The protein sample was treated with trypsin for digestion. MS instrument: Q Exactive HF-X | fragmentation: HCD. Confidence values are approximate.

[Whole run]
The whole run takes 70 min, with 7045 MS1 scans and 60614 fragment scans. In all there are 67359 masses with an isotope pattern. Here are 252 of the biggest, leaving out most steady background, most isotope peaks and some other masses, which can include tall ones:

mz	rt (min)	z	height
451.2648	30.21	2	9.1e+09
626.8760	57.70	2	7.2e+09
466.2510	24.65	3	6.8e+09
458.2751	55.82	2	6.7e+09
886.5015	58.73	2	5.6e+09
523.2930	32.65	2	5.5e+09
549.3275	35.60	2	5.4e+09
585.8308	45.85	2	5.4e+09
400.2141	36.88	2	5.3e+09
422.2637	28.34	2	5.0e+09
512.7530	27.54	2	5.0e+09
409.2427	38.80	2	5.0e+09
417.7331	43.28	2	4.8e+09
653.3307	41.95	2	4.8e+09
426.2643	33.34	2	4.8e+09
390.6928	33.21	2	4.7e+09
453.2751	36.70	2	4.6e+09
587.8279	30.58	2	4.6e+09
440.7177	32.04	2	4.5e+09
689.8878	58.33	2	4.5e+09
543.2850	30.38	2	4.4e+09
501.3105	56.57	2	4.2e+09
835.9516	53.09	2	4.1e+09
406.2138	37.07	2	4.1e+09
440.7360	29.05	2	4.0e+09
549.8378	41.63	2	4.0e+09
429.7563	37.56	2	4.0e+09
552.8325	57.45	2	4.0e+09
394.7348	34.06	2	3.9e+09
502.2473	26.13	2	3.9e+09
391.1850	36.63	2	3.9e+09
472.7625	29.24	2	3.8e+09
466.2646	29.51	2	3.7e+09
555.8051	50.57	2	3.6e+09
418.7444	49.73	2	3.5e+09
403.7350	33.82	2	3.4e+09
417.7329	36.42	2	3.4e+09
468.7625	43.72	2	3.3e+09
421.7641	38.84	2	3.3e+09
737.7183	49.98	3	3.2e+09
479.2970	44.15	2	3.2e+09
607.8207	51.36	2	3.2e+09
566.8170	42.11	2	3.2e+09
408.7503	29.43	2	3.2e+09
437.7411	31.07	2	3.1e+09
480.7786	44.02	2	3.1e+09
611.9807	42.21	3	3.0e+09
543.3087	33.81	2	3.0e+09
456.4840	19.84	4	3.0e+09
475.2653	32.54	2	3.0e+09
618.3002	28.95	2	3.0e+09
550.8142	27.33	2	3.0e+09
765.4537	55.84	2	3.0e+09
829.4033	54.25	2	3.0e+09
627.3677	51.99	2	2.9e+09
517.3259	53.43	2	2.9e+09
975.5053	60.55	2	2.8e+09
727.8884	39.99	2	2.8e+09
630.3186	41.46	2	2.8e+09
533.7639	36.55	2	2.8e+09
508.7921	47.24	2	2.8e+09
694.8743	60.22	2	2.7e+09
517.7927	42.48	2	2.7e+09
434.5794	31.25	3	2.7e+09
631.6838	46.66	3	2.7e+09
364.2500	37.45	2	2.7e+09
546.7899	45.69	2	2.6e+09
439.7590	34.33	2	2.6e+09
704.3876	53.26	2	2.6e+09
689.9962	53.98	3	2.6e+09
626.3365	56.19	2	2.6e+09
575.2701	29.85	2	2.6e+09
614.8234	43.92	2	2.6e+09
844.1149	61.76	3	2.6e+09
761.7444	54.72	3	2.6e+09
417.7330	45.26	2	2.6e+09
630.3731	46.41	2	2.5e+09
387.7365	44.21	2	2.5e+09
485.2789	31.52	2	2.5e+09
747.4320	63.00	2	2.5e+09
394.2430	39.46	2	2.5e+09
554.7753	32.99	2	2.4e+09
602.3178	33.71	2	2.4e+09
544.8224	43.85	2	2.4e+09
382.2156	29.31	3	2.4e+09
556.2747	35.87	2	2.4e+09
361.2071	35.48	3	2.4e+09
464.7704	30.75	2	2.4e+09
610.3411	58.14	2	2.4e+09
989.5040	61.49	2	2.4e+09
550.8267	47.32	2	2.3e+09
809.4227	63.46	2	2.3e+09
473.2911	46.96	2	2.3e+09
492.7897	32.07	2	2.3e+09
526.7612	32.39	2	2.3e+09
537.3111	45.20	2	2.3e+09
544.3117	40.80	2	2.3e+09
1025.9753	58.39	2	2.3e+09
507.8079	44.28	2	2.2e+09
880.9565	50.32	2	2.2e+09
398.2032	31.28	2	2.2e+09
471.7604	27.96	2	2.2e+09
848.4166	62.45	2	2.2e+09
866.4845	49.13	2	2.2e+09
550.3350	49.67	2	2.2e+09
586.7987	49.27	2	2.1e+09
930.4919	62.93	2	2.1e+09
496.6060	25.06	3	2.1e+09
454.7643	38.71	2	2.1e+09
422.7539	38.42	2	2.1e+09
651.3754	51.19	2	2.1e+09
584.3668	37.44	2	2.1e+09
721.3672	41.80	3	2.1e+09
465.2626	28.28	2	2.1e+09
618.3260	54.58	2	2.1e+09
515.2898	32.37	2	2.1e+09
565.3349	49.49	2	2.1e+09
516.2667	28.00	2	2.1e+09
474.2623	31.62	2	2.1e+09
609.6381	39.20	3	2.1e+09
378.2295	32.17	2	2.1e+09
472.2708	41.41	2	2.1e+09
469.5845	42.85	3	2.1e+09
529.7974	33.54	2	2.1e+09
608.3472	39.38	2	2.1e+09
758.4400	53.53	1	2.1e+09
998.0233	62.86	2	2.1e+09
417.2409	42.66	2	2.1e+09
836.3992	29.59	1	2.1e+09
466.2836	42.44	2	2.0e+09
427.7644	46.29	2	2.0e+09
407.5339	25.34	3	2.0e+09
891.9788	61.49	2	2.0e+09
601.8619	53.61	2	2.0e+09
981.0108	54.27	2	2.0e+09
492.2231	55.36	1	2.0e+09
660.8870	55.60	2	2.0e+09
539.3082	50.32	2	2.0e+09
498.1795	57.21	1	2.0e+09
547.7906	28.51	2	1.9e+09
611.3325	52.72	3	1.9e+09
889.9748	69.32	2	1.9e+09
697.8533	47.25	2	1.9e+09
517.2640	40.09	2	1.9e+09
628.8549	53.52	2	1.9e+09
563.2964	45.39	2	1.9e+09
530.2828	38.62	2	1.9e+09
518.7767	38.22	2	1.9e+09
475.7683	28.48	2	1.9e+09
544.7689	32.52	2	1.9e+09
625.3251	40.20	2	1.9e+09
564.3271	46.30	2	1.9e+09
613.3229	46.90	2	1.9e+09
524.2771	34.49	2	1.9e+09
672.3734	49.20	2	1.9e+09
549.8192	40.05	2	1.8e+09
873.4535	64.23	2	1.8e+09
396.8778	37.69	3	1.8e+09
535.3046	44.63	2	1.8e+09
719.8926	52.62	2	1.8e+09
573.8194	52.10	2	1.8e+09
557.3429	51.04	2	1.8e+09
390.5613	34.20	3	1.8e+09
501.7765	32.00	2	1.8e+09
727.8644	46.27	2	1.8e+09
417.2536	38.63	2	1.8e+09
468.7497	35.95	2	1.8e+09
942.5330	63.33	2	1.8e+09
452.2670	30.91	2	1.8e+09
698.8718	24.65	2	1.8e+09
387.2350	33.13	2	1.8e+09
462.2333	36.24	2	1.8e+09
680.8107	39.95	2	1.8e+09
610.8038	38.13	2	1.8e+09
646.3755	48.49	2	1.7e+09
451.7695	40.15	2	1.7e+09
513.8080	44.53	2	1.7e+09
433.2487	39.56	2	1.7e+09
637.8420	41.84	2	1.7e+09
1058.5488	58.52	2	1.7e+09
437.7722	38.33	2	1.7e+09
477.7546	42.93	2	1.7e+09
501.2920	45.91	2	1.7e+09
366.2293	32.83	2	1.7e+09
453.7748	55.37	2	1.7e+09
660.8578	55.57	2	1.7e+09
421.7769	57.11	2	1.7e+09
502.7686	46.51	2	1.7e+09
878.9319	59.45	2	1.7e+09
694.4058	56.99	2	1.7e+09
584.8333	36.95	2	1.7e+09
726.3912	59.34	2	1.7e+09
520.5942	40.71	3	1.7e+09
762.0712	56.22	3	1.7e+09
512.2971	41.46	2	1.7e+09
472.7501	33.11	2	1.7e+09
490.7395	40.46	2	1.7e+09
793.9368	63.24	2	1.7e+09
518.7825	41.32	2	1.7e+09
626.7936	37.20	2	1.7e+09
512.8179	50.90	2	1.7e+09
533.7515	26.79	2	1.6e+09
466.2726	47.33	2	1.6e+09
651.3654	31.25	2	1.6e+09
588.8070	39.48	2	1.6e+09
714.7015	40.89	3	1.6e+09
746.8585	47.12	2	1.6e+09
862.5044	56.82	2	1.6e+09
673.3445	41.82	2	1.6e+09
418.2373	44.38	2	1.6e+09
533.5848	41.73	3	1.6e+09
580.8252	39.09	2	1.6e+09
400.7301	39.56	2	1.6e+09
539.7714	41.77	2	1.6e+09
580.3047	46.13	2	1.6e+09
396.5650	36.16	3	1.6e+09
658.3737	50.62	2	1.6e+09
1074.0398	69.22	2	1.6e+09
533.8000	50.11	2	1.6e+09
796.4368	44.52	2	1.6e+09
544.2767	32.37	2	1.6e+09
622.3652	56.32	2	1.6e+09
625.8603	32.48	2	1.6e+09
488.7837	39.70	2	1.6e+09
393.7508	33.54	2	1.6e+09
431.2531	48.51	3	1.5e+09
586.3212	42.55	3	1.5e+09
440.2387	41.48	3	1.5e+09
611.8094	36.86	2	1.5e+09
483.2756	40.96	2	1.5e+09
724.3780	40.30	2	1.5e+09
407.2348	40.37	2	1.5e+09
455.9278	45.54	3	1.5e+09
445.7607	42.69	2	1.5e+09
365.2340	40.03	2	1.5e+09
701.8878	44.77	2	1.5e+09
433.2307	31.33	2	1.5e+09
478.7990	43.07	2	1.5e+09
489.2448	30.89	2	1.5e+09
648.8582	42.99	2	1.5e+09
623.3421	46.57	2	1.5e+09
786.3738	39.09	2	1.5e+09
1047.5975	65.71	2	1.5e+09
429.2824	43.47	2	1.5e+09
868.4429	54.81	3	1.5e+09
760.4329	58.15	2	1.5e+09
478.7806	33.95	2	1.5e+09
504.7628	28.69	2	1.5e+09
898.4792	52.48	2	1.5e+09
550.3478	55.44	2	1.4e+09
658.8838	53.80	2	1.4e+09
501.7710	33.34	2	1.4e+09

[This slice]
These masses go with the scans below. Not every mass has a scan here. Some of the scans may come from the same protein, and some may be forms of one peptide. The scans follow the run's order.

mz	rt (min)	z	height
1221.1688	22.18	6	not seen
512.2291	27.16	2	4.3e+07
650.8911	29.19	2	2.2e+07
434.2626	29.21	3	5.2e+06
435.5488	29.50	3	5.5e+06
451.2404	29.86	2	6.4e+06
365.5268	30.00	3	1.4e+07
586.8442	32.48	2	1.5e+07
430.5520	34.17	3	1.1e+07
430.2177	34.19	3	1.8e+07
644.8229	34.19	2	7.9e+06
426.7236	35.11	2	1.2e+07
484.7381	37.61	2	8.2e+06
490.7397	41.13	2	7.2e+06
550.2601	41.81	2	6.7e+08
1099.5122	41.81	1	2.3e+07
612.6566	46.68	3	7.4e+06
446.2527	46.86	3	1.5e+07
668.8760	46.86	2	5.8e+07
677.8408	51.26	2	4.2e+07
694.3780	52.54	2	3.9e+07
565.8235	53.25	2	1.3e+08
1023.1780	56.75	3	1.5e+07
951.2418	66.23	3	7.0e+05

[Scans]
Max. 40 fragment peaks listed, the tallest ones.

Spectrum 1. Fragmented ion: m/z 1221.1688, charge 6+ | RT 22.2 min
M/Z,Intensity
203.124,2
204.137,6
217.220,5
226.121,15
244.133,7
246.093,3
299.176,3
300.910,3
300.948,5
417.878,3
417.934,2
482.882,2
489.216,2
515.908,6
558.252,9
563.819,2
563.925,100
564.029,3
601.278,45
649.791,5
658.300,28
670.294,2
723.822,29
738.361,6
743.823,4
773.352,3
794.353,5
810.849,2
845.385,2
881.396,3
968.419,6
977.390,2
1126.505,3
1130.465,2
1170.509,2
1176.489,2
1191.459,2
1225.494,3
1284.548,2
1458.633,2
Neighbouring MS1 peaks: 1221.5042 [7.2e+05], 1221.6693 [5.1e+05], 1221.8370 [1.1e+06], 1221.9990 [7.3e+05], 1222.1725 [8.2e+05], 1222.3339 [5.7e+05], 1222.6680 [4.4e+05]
Ions assigned: nothing assigned
Putative peptide: no peptide assigned

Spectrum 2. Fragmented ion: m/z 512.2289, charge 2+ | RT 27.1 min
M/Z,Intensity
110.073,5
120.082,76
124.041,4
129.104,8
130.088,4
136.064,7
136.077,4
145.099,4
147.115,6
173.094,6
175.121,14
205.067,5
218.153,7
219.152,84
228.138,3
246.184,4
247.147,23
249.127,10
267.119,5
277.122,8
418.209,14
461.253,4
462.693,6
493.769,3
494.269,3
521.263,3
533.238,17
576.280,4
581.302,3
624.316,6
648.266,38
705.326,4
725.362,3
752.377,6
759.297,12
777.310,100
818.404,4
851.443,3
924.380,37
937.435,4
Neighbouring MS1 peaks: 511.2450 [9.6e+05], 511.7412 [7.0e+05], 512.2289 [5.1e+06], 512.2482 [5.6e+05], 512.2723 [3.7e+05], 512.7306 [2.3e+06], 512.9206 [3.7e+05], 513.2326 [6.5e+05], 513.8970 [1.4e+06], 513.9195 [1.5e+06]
Ions assigned:
- y1, 175.121
- y3, 418.209
- y4, 533.238
- y4++, 267.119
- y5, 648.266
- y6, 777.310
- y7, 924.380
- y7++, 462.693
- b2, 247.147
- y6-H2O, 759.297
- a2, 219.152
- internal FE-CO, 249.127
- internal FE, 277.122
- imm(F), 120.082
Putative peptide: VFEDDNER
ID confidence: very strong, 99%
Other contenders: none

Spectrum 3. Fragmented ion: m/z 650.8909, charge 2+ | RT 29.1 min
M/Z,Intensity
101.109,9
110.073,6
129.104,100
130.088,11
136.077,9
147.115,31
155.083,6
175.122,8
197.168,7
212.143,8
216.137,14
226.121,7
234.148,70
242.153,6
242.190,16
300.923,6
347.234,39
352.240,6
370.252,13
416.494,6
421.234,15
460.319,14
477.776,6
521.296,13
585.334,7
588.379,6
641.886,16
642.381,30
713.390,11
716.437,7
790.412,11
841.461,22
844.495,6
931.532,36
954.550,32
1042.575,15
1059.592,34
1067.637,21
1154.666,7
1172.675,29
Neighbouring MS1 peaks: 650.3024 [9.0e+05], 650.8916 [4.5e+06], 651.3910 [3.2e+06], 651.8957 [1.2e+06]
Ions assigned:
- y1, 147.115
- y2, 234.148
- y3, 347.234
- y4, 460.319
- y5, 588.379
- y6, 716.437
- y7, 844.495
- y8, 931.532
- y9, 1059.592
- y10, 1172.675
- b2, 242.190
- b3, 370.252
- b7, 841.461
- b7++, 421.234
- b8, 954.550
- b8++, 477.776
- b9, 1067.637
- b10, 1154.666
- y1-H2O, 129.104
- y1-NH3, 130.088
- y2-H2O, 216.137
- y9-NH3, 1042.575
- y9-H2O++, 521.296
- b3-H2O, 352.240
- a1, 101.109
- prec-H2O++, 641.886
- prec-NH3++, 642.381
- internal LQ, 242.153
Putative peptide: KLQSQQQILSK
ID confidence: very strong, 99%
Other contenders: none

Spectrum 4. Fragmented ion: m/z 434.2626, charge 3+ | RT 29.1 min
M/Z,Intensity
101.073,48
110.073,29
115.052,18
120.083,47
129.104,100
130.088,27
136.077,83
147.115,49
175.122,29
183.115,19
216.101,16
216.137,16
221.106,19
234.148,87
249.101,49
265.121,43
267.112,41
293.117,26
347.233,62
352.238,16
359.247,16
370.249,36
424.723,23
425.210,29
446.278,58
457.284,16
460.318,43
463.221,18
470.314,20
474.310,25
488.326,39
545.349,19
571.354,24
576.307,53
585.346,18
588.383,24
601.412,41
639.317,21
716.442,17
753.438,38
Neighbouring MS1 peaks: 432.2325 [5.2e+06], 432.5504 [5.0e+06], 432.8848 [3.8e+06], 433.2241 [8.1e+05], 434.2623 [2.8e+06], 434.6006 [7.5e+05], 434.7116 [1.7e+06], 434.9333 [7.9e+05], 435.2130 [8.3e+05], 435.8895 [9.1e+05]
The same neutral mass as scan 3, at another charge and at about the same time. Recurring here: that scan's b3, y1, y2, y3, y4, y5 and y6.
Ions assigned:
- y1, 147.115
- y2, 234.148
- y3, 347.233
- y4, 460.318
- y5, 588.383
- y6, 716.442
- b3, 370.249
- b4, 457.284
- b5, 585.346
- y1-H2O, 129.104
- y1-NH3, 130.088
- y2-H2O, 216.137
- y5-NH3, 571.354
- b3-H2O, 352.238
- imm(Q), 101.073
Putative peptide: KLQSQQQILSK
ID confidence: very strong, 99%
Other contenders: none

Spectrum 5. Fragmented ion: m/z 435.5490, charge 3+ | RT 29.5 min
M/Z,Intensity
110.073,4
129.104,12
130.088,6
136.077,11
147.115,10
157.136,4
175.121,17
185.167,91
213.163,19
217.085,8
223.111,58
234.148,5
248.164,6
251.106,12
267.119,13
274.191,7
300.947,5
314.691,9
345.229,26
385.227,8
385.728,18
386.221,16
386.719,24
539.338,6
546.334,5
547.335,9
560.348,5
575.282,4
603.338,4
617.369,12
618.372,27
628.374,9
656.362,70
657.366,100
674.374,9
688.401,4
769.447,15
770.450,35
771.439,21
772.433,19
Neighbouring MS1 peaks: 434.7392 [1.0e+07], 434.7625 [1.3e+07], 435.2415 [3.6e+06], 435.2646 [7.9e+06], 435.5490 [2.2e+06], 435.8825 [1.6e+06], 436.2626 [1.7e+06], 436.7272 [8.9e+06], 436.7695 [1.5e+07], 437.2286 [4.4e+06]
Ions assigned:
- y1, 147.115
- y2, 234.148
- y1-H2O, 129.104
- y1-NH3, 130.088
- imm(H), 110.073
Putative peptide: TM[Oxidation]DHLNTELSK
ID confidence: weak, 60%
Other contenders: none

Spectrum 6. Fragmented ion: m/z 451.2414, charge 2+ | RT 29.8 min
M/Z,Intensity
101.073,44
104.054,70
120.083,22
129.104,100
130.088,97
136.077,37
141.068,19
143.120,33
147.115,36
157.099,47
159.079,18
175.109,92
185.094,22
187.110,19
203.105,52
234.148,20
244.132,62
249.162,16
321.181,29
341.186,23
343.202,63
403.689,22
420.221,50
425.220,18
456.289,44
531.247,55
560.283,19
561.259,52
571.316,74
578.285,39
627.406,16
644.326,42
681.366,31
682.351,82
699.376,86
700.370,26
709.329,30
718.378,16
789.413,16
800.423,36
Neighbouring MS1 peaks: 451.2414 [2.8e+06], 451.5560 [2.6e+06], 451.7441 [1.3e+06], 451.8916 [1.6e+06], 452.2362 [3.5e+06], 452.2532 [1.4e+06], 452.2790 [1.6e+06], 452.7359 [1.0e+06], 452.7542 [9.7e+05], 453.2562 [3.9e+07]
Ions assigned:
- y1, 147.115
- y2, 244.132
- y3, 343.202
- y4, 456.289
- y5, 571.316
- y6, 699.376
- y7, 800.423
- b2, 203.105
- y1-H2O, 129.104
- y1-NH3, 130.088
- y6-H2O, 681.366
- y6-NH3, 682.351
- y6-H2O++, 341.186
- b2-H2O, 185.094
- a2, 175.109
- imm(Q), 101.073
Putative peptide: TTQDLVD[Dehydrated]K
ID confidence: strong, 90%
Other contenders: none

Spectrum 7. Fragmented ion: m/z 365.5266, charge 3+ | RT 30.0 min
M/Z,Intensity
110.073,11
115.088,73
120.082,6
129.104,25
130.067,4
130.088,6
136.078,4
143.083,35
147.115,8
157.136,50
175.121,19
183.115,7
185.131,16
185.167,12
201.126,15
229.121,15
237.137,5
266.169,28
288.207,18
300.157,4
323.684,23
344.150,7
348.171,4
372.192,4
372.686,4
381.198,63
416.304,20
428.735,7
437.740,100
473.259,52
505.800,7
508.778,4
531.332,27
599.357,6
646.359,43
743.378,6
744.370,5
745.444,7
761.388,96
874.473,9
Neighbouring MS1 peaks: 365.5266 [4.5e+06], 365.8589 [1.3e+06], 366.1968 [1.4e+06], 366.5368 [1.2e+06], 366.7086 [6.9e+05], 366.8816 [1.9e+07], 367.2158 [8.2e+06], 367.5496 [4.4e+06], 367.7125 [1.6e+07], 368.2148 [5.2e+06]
Ions assigned: nothing assigned
Putative peptide: no peptide assigned

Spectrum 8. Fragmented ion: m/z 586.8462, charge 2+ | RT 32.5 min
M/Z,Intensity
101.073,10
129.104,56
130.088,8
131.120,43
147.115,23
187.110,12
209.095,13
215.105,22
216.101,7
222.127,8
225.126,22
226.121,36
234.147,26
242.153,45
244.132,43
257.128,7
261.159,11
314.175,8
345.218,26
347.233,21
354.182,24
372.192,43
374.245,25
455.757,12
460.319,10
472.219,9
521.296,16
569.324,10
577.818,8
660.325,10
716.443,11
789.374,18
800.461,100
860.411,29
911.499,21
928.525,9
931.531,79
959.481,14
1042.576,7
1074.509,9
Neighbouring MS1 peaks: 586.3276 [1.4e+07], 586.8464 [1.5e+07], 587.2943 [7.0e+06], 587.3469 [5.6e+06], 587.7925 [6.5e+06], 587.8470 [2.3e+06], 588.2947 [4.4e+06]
Relative to scan 4, this peptide measures about 128.09 Da lighter. Shared peaks include that scan's y1, y2, y3, y4 and y6.
Ions assigned:
- y1, 147.115
- y2, 234.147
- y3, 347.233
- y4, 460.319
- y6, 716.443
- y8, 931.531
- b2, 242.153
- y1-H2O, 129.104
- y1-NH3, 130.088
- y9-NH3, 1042.576
- y9-H2O++, 521.296
- b2-NH3, 225.126
- internal QSQQ, 472.219
- imm(Q), 101.073
Putative peptide: LQSQQQILSK
ID confidence: very strong, 99%
Other contenders: none
Apparently also in the isolation window: DKQPDTIGGLK/2 at m/z 586.33, with b2 244.132, b3 372.192, y4 374.245, y8 800.461, y9 928.525

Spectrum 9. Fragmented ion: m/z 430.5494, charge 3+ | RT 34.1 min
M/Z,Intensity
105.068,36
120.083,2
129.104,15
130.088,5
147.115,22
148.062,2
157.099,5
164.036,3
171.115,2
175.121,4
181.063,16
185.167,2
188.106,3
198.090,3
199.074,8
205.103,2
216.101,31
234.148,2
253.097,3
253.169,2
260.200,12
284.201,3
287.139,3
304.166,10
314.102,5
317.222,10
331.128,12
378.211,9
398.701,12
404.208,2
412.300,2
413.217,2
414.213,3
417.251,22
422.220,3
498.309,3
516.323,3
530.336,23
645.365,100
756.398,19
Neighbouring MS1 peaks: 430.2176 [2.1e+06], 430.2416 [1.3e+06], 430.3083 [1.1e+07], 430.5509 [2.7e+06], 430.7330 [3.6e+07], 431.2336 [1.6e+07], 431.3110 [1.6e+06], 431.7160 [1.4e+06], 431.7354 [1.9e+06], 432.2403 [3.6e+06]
Ions assigned:
- y1, 147.115
- y2, 234.148
- y1-NH3, 130.088
- a2, 205.103
Putative peptide: TMDHLNTELSK with an M+1 precursor
ID confidence: very weak, 30%
Other contenders: none

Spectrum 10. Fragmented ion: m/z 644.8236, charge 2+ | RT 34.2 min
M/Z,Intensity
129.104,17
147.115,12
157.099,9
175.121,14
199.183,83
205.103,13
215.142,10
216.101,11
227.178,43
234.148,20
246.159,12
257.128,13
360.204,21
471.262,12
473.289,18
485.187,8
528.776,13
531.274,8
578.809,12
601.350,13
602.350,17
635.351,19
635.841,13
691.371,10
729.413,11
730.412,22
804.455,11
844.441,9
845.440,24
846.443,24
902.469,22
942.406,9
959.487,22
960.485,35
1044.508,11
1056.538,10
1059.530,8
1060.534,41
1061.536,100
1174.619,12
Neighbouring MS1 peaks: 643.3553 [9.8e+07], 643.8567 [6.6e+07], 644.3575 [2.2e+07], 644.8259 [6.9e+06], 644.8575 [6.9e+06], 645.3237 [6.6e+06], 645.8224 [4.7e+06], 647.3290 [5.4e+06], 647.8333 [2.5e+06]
Ions assigned:
- y1, 147.115
- y2, 234.148
- y6, 691.371
- y7, 804.455
- y8++, 471.262
- y9, 1056.538
- y9++, 528.776
- b4, 485.187
- b8, 942.406
- y1-H2O, 129.104
- a2, 205.103
Putative peptide: TMDHLNTELSK
ID confidence: very strong, 99%
Other contenders: none
Apparently also in the isolation window: ILTNDQQLNAR/2 at m/z 643.36, with y1 175.121, b2 227.178, y2 246.159, y3 360.204, y4 473.289, y5 601.350, y6 729.413, y7 844.441, y9 1059.530

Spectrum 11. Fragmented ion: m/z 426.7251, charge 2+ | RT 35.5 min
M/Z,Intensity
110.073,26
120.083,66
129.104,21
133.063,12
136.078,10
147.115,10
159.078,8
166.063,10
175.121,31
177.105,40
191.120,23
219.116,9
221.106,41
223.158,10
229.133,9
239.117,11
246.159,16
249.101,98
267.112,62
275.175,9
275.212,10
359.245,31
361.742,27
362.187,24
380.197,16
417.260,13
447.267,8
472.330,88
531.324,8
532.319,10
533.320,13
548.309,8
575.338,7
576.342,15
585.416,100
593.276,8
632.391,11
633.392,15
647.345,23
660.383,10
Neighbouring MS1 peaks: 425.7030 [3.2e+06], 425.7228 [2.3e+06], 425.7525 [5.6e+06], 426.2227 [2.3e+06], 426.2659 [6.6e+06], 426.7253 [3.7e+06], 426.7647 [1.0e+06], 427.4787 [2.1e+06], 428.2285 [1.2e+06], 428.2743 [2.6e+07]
Ions assigned: nothing assigned
Putative peptide: not identified

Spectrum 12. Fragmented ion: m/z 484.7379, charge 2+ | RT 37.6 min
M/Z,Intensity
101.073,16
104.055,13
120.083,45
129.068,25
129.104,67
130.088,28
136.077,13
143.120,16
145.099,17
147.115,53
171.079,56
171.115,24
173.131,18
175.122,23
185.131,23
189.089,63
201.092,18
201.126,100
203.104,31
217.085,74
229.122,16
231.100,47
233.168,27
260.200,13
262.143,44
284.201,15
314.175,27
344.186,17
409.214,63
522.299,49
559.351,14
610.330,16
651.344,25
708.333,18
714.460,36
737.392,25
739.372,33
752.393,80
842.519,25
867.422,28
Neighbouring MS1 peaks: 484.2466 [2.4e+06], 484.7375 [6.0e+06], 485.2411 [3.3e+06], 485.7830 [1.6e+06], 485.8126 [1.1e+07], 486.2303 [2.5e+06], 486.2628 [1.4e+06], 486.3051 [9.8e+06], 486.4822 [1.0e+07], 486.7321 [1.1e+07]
Ions assigned:
- y1, 147.115
- y2, 262.143
- y3, 409.214
- y4, 522.299
- y5, 651.344
- y6, 752.393
- y7, 867.422
- b2, 217.085
- y1-H2O, 129.104
- y1-NH3, 130.088
- a2, 189.089
- internal TE-CO, 203.104
- internal TE, 231.100
- internal TEI, 344.186
- imm(F), 120.083
Putative peptide: TDTEIFDK
ID confidence: very strong, 99%
Other contenders: none

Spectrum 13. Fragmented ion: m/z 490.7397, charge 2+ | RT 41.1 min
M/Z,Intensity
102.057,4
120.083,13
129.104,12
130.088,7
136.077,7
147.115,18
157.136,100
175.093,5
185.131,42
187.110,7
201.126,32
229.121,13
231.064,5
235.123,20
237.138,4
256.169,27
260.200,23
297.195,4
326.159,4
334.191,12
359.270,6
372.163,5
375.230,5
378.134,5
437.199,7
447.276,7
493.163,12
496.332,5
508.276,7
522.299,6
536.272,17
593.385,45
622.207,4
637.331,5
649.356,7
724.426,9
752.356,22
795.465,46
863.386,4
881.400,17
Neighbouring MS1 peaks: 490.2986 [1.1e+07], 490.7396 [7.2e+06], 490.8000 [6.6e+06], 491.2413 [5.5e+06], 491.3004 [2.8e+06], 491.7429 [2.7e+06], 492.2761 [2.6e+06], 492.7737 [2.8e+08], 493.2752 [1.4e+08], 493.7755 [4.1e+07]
Ions assigned:
- y1, 147.115
- y2, 260.200
- y3, 375.230
- y4, 522.299
- y5, 637.331
- y6, 752.356
- y7, 881.400
- b2, 229.121
- y1-H2O, 129.104
- y1-NH3, 130.088
- y7-H2O, 863.386
- a2, 201.126
- internal DDF, 378.134
- internal DDFD, 493.163
- imm(E), 102.057
- imm(F), 120.083
Putative peptide: VEDDFDIK
ID confidence: very strong, 99%
Other contenders: none

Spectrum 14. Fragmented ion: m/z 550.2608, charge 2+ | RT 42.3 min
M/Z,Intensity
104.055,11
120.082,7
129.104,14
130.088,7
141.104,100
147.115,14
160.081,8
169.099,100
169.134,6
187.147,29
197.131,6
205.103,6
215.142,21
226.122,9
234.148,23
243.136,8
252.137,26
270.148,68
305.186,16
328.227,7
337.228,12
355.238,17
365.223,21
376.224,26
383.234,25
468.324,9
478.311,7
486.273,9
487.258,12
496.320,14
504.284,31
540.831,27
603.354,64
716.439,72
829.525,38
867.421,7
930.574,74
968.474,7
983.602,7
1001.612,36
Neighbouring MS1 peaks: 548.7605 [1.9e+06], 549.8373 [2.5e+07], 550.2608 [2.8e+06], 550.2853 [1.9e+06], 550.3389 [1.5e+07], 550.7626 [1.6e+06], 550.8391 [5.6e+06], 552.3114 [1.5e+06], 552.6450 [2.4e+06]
Ions assigned:
- y1, 147.115
- y7, 867.421
- y8, 968.474
- y1-H2O, 129.104
- y1-NH3, 130.088
- y4-H2O, 504.284
- a2, 205.103
- imm(M), 104.055
- imm(F), 120.082
Putative peptide: MTDTEIFDK
ID confidence: strong, 90%
Other contenders: none

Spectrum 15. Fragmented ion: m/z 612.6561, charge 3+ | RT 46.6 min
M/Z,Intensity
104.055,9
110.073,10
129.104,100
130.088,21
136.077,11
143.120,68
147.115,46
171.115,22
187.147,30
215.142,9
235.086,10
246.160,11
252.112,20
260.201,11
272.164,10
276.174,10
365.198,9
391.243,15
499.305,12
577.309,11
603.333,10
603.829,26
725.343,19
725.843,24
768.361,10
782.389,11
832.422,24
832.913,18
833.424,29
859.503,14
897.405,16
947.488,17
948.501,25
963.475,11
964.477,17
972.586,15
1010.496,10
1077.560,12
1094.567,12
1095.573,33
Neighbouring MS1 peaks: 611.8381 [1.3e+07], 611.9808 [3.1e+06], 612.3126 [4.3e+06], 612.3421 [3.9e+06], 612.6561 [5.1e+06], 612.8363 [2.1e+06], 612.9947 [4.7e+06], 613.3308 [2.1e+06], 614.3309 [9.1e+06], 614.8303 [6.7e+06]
Ions assigned: nothing assigned
Putative peptide: none found

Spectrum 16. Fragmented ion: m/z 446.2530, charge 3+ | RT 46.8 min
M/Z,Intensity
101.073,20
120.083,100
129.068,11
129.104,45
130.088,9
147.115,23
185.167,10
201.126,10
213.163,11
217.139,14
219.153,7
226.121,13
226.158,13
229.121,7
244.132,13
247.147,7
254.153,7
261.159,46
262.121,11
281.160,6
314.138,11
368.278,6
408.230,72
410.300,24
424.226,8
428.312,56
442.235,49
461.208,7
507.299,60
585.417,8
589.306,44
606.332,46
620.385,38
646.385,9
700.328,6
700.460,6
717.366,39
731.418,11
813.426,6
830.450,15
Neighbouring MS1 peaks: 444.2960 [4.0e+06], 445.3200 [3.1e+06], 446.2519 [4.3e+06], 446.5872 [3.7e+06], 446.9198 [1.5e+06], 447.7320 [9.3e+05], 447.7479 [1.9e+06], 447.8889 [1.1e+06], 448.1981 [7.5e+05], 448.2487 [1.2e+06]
Ions assigned:
- y1, 147.115
- y2, 261.159
- y3, 408.230
- y4, 507.299
- y4++, 254.153
- y5, 620.385
- b2, 226.158
- b4, 442.235
- b5, 589.306
- b6, 717.366
- b7, 830.450
- y1-H2O, 129.104
- y1-NH3, 130.088
- y2-NH3, 244.132
- y6-NH3, 731.418
- b4-H2O, 424.226
- b7-NH3, 813.426
- internal LV-CO, 185.167
- internal LV, 213.163
- internal VF-CO, 219.153
- internal VF, 247.147
- internal FN, 262.121
- internal PTD, 314.138
- internal PTDF, 461.208
- imm(Q), 101.073
- imm(F), 120.083
Putative peptide: KPTDFQLVFNK
ID confidence: very strong, 99%
Other contenders: none

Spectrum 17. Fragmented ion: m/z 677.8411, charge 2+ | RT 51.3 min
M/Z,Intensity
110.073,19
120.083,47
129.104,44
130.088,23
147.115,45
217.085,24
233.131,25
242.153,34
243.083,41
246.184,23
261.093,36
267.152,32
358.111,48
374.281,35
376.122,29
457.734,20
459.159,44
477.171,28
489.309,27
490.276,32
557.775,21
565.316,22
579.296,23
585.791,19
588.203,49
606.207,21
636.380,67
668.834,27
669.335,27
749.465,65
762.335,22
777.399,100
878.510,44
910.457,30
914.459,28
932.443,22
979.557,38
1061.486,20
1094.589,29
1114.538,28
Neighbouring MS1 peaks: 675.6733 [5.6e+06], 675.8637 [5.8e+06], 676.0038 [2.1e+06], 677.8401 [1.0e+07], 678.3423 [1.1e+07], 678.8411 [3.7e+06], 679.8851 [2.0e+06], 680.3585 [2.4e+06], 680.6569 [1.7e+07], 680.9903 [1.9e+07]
Ions assigned:
- y1, 147.115
- y2, 246.184
- y3, 374.281
- y4, 489.309
- y5, 636.380
- y6, 749.465
- y7, 878.510
- y8, 979.557
- y9, 1094.589
- b2, 261.093
- b3, 376.122
- b4, 477.171
- y1-H2O, 129.104
- y1-NH3, 130.088
- b2-H2O, 243.083
- b3-H2O, 358.111
- b4-H2O, 459.159
- b5-H2O, 588.203
- prec-H2O++, 668.834
- internal TD, 217.085
- imm(F), 120.083
- prec-H2O++ iso1, 669.335
Putative peptide: [Formyl]-MTDTEIFDKVK
ID confidence: strong, 90%
Other contenders: none

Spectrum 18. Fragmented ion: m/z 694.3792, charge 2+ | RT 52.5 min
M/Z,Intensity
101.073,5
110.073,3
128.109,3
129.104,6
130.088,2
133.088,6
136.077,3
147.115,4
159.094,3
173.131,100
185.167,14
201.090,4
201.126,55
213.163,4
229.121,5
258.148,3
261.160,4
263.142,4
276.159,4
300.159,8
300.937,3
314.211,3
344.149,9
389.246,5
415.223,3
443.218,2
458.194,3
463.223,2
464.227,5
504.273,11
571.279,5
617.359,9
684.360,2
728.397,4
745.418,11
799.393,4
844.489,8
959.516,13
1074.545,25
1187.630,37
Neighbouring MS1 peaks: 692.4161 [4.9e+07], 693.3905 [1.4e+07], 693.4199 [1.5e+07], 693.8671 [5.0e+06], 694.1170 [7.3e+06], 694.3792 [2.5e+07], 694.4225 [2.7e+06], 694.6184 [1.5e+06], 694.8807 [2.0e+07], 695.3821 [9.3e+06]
Ions assigned:
- y1, 147.115
- y2, 276.159
- y3, 389.246
- y4, 504.273
- y5, 617.359
- y6, 745.418
- y7, 844.489
- y8, 959.516
- y9, 1074.545
- y10, 1187.630
- b2, 201.126
- b3, 314.211
- y1-H2O, 129.104
- y1-NH3, 130.088
- y2-H2O, 258.148
- y6-NH3, 728.397
- a2, 173.131
- internal VL-CO, 185.167
- internal VL, 213.163
- internal LD, 229.121
- internal LDD, 344.149
- internal VLDD, 443.218
- internal DDVQ, 458.194
- imm(Q), 101.073
Putative peptide: TVLDDVQIDIEK
ID confidence: very strong, 99%
Other contenders: none

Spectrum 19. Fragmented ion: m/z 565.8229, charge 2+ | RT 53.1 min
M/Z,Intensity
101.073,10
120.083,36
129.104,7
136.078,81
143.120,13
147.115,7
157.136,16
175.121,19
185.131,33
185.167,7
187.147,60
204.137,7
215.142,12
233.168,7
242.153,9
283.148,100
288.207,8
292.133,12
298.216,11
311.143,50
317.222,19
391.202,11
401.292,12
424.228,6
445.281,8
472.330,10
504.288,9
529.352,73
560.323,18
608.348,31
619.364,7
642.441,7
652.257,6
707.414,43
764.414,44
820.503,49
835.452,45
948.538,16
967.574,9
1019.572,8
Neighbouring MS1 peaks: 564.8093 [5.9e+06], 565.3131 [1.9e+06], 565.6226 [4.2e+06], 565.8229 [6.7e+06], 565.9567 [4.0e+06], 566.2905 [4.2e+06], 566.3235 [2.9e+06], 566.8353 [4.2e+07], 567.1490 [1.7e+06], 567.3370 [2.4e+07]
Ions assigned:
- y1, 147.115
- y2, 204.137
- y3, 317.222
- y4, 445.281
- y5, 608.348
- y6, 707.414
- y7, 820.503
- y8, 967.574
- b2, 311.143
- b3, 424.228
- y1-H2O, 129.104
- a2, 283.148
- internal QL, 242.153
- internal YQ, 292.133
- internal VYQ, 391.202
- internal IVYQ, 504.288
- imm(Q), 101.073
- imm(F), 120.083
- imm(Y), 136.078
Putative peptide: YFIVYQLGK
ID confidence: very strong, 99%
Other contenders: none

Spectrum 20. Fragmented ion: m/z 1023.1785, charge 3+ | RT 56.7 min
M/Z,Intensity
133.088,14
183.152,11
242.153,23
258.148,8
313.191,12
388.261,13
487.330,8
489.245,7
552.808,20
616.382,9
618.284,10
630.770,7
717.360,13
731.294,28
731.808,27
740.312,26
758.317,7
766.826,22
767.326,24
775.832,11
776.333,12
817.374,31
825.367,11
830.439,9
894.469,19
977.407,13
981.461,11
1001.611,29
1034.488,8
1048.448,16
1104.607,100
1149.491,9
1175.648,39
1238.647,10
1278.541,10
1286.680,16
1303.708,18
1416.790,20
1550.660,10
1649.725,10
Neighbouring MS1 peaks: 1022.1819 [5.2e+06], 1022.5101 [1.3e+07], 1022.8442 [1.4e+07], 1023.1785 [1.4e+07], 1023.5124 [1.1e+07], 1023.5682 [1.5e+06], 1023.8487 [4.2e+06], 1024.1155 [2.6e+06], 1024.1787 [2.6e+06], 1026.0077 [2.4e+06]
Ions assigned: nothing assigned
Putative peptide: not identified

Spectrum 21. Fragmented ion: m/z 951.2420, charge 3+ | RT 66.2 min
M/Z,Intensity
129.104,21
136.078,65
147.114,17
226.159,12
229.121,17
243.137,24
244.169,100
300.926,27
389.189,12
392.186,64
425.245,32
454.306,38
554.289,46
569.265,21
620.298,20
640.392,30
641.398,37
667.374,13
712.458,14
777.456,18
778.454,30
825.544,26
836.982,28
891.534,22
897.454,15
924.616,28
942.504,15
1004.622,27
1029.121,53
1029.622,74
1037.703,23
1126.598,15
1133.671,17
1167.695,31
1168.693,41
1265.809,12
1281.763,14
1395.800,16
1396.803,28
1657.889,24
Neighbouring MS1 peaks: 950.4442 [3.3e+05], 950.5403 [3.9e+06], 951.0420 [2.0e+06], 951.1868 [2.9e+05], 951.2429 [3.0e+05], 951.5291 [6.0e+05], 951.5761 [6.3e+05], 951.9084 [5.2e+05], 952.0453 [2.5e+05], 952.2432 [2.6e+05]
Ions assigned:
- y1, 147.114
- y7, 712.458
- y8, 825.544
- y9, 924.616
- y10, 1037.703
- y12, 1265.809
- y19++, 1029.121
- b4, 425.245
- b5, 554.289
- b6, 667.374
- b10, 1133.671
- y1-H2O, 129.104
- b7-H2O, 777.456
- internal PNELD, 569.265
- y19++ iso1, 1029.622
Putative peptide: [Gln->pyro-Glu]-QSILELKPQLPNELDILVIARPAVAK
ID confidence: strong, 90%
Other contenders: none
Apparently also in the isolation window: LDYLDLYLIHWPLPK/2 at m/z 950.04, with b2 229.121, y2 244.169, b3 392.186, y4 454.306, b5 620.298, y5 640.392

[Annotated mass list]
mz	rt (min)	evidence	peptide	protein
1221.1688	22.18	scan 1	unassigned	-
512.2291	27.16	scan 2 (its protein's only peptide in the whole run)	VFEDDNER	dtd (rests on one peptide)
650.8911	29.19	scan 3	KLQSQQQILSK	Uncharacterized protein (A0A9Q3XSN0)
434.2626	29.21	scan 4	KLQSQQQILSK	Uncharacterized protein (A0A9Q3XSN0)
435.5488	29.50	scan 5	TM[Oxidation]DHLNTELSK (uncertain)	Uncharacterized protein (A0A9Q3XSN0), if the peptide is right
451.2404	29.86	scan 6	TTQDLVD[Dehydrated]K	acpP
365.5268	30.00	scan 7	unassigned	-
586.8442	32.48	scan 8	LQSQQQILSK	Uncharacterized protein (A0A9Q3XSN0)
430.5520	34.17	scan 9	TMDHLNTELSK with an M+1 precursor (only a guess)	Uncharacterized protein (A0A9Q3XSN0), if the peptide is right
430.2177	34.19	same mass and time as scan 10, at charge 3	TMDHLNTELSK	Uncharacterized protein (A0A9Q3XSN0)
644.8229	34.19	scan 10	TMDHLNTELSK	Uncharacterized protein (A0A9Q3XSN0)
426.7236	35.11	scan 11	unassigned	-
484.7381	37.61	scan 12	TDTEIFDK	acpP
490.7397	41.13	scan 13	VEDDFDIK	acpP
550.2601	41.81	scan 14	MTDTEIFDK	acpP
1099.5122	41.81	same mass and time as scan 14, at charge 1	MTDTEIFDK	acpP
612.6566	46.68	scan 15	unassigned	-
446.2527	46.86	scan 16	KPTDFQLVFNK	rnpA
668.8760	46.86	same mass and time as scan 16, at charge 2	KPTDFQLVFNK	rnpA
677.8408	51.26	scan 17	[Formyl]-MTDTEIFDKVK	acpP
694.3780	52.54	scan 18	TVLDDVQIDIEK	Uncharacterized protein (A0A9Q3XSN0)
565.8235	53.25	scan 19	YFIVYQLGK	rnpA
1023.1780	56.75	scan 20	unassigned	-
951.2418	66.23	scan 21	[Gln->pyro-Glu]-QSILELKPQLPNELDILVIARPAVAK	rnpA

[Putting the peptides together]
- Scans 3, 4, 8, 10 and 18: 4 peptides of Uncharacterized protein (C122C_0292, A0A9Q3XSN0). These scans cover residues 23-33, 40-51 and 66-76 of its 79 residues. Scans 5 and 9 may belong here too.
- Scans 6, 12, 13, 14 and 17: 5 peptides of Acyl carrier protein (acpP, A0ABM9V3D8). These scans cover residues 1-11, 49-56 and 65-72 of its 79 residues.
- Scans 16, 19 and 21: 3 peptides of Ribonuclease P protein component (rnpA, A0A9Q3XSP3). These scans cover residues 9-19, 27-35 and 66-91 of its 116 residues.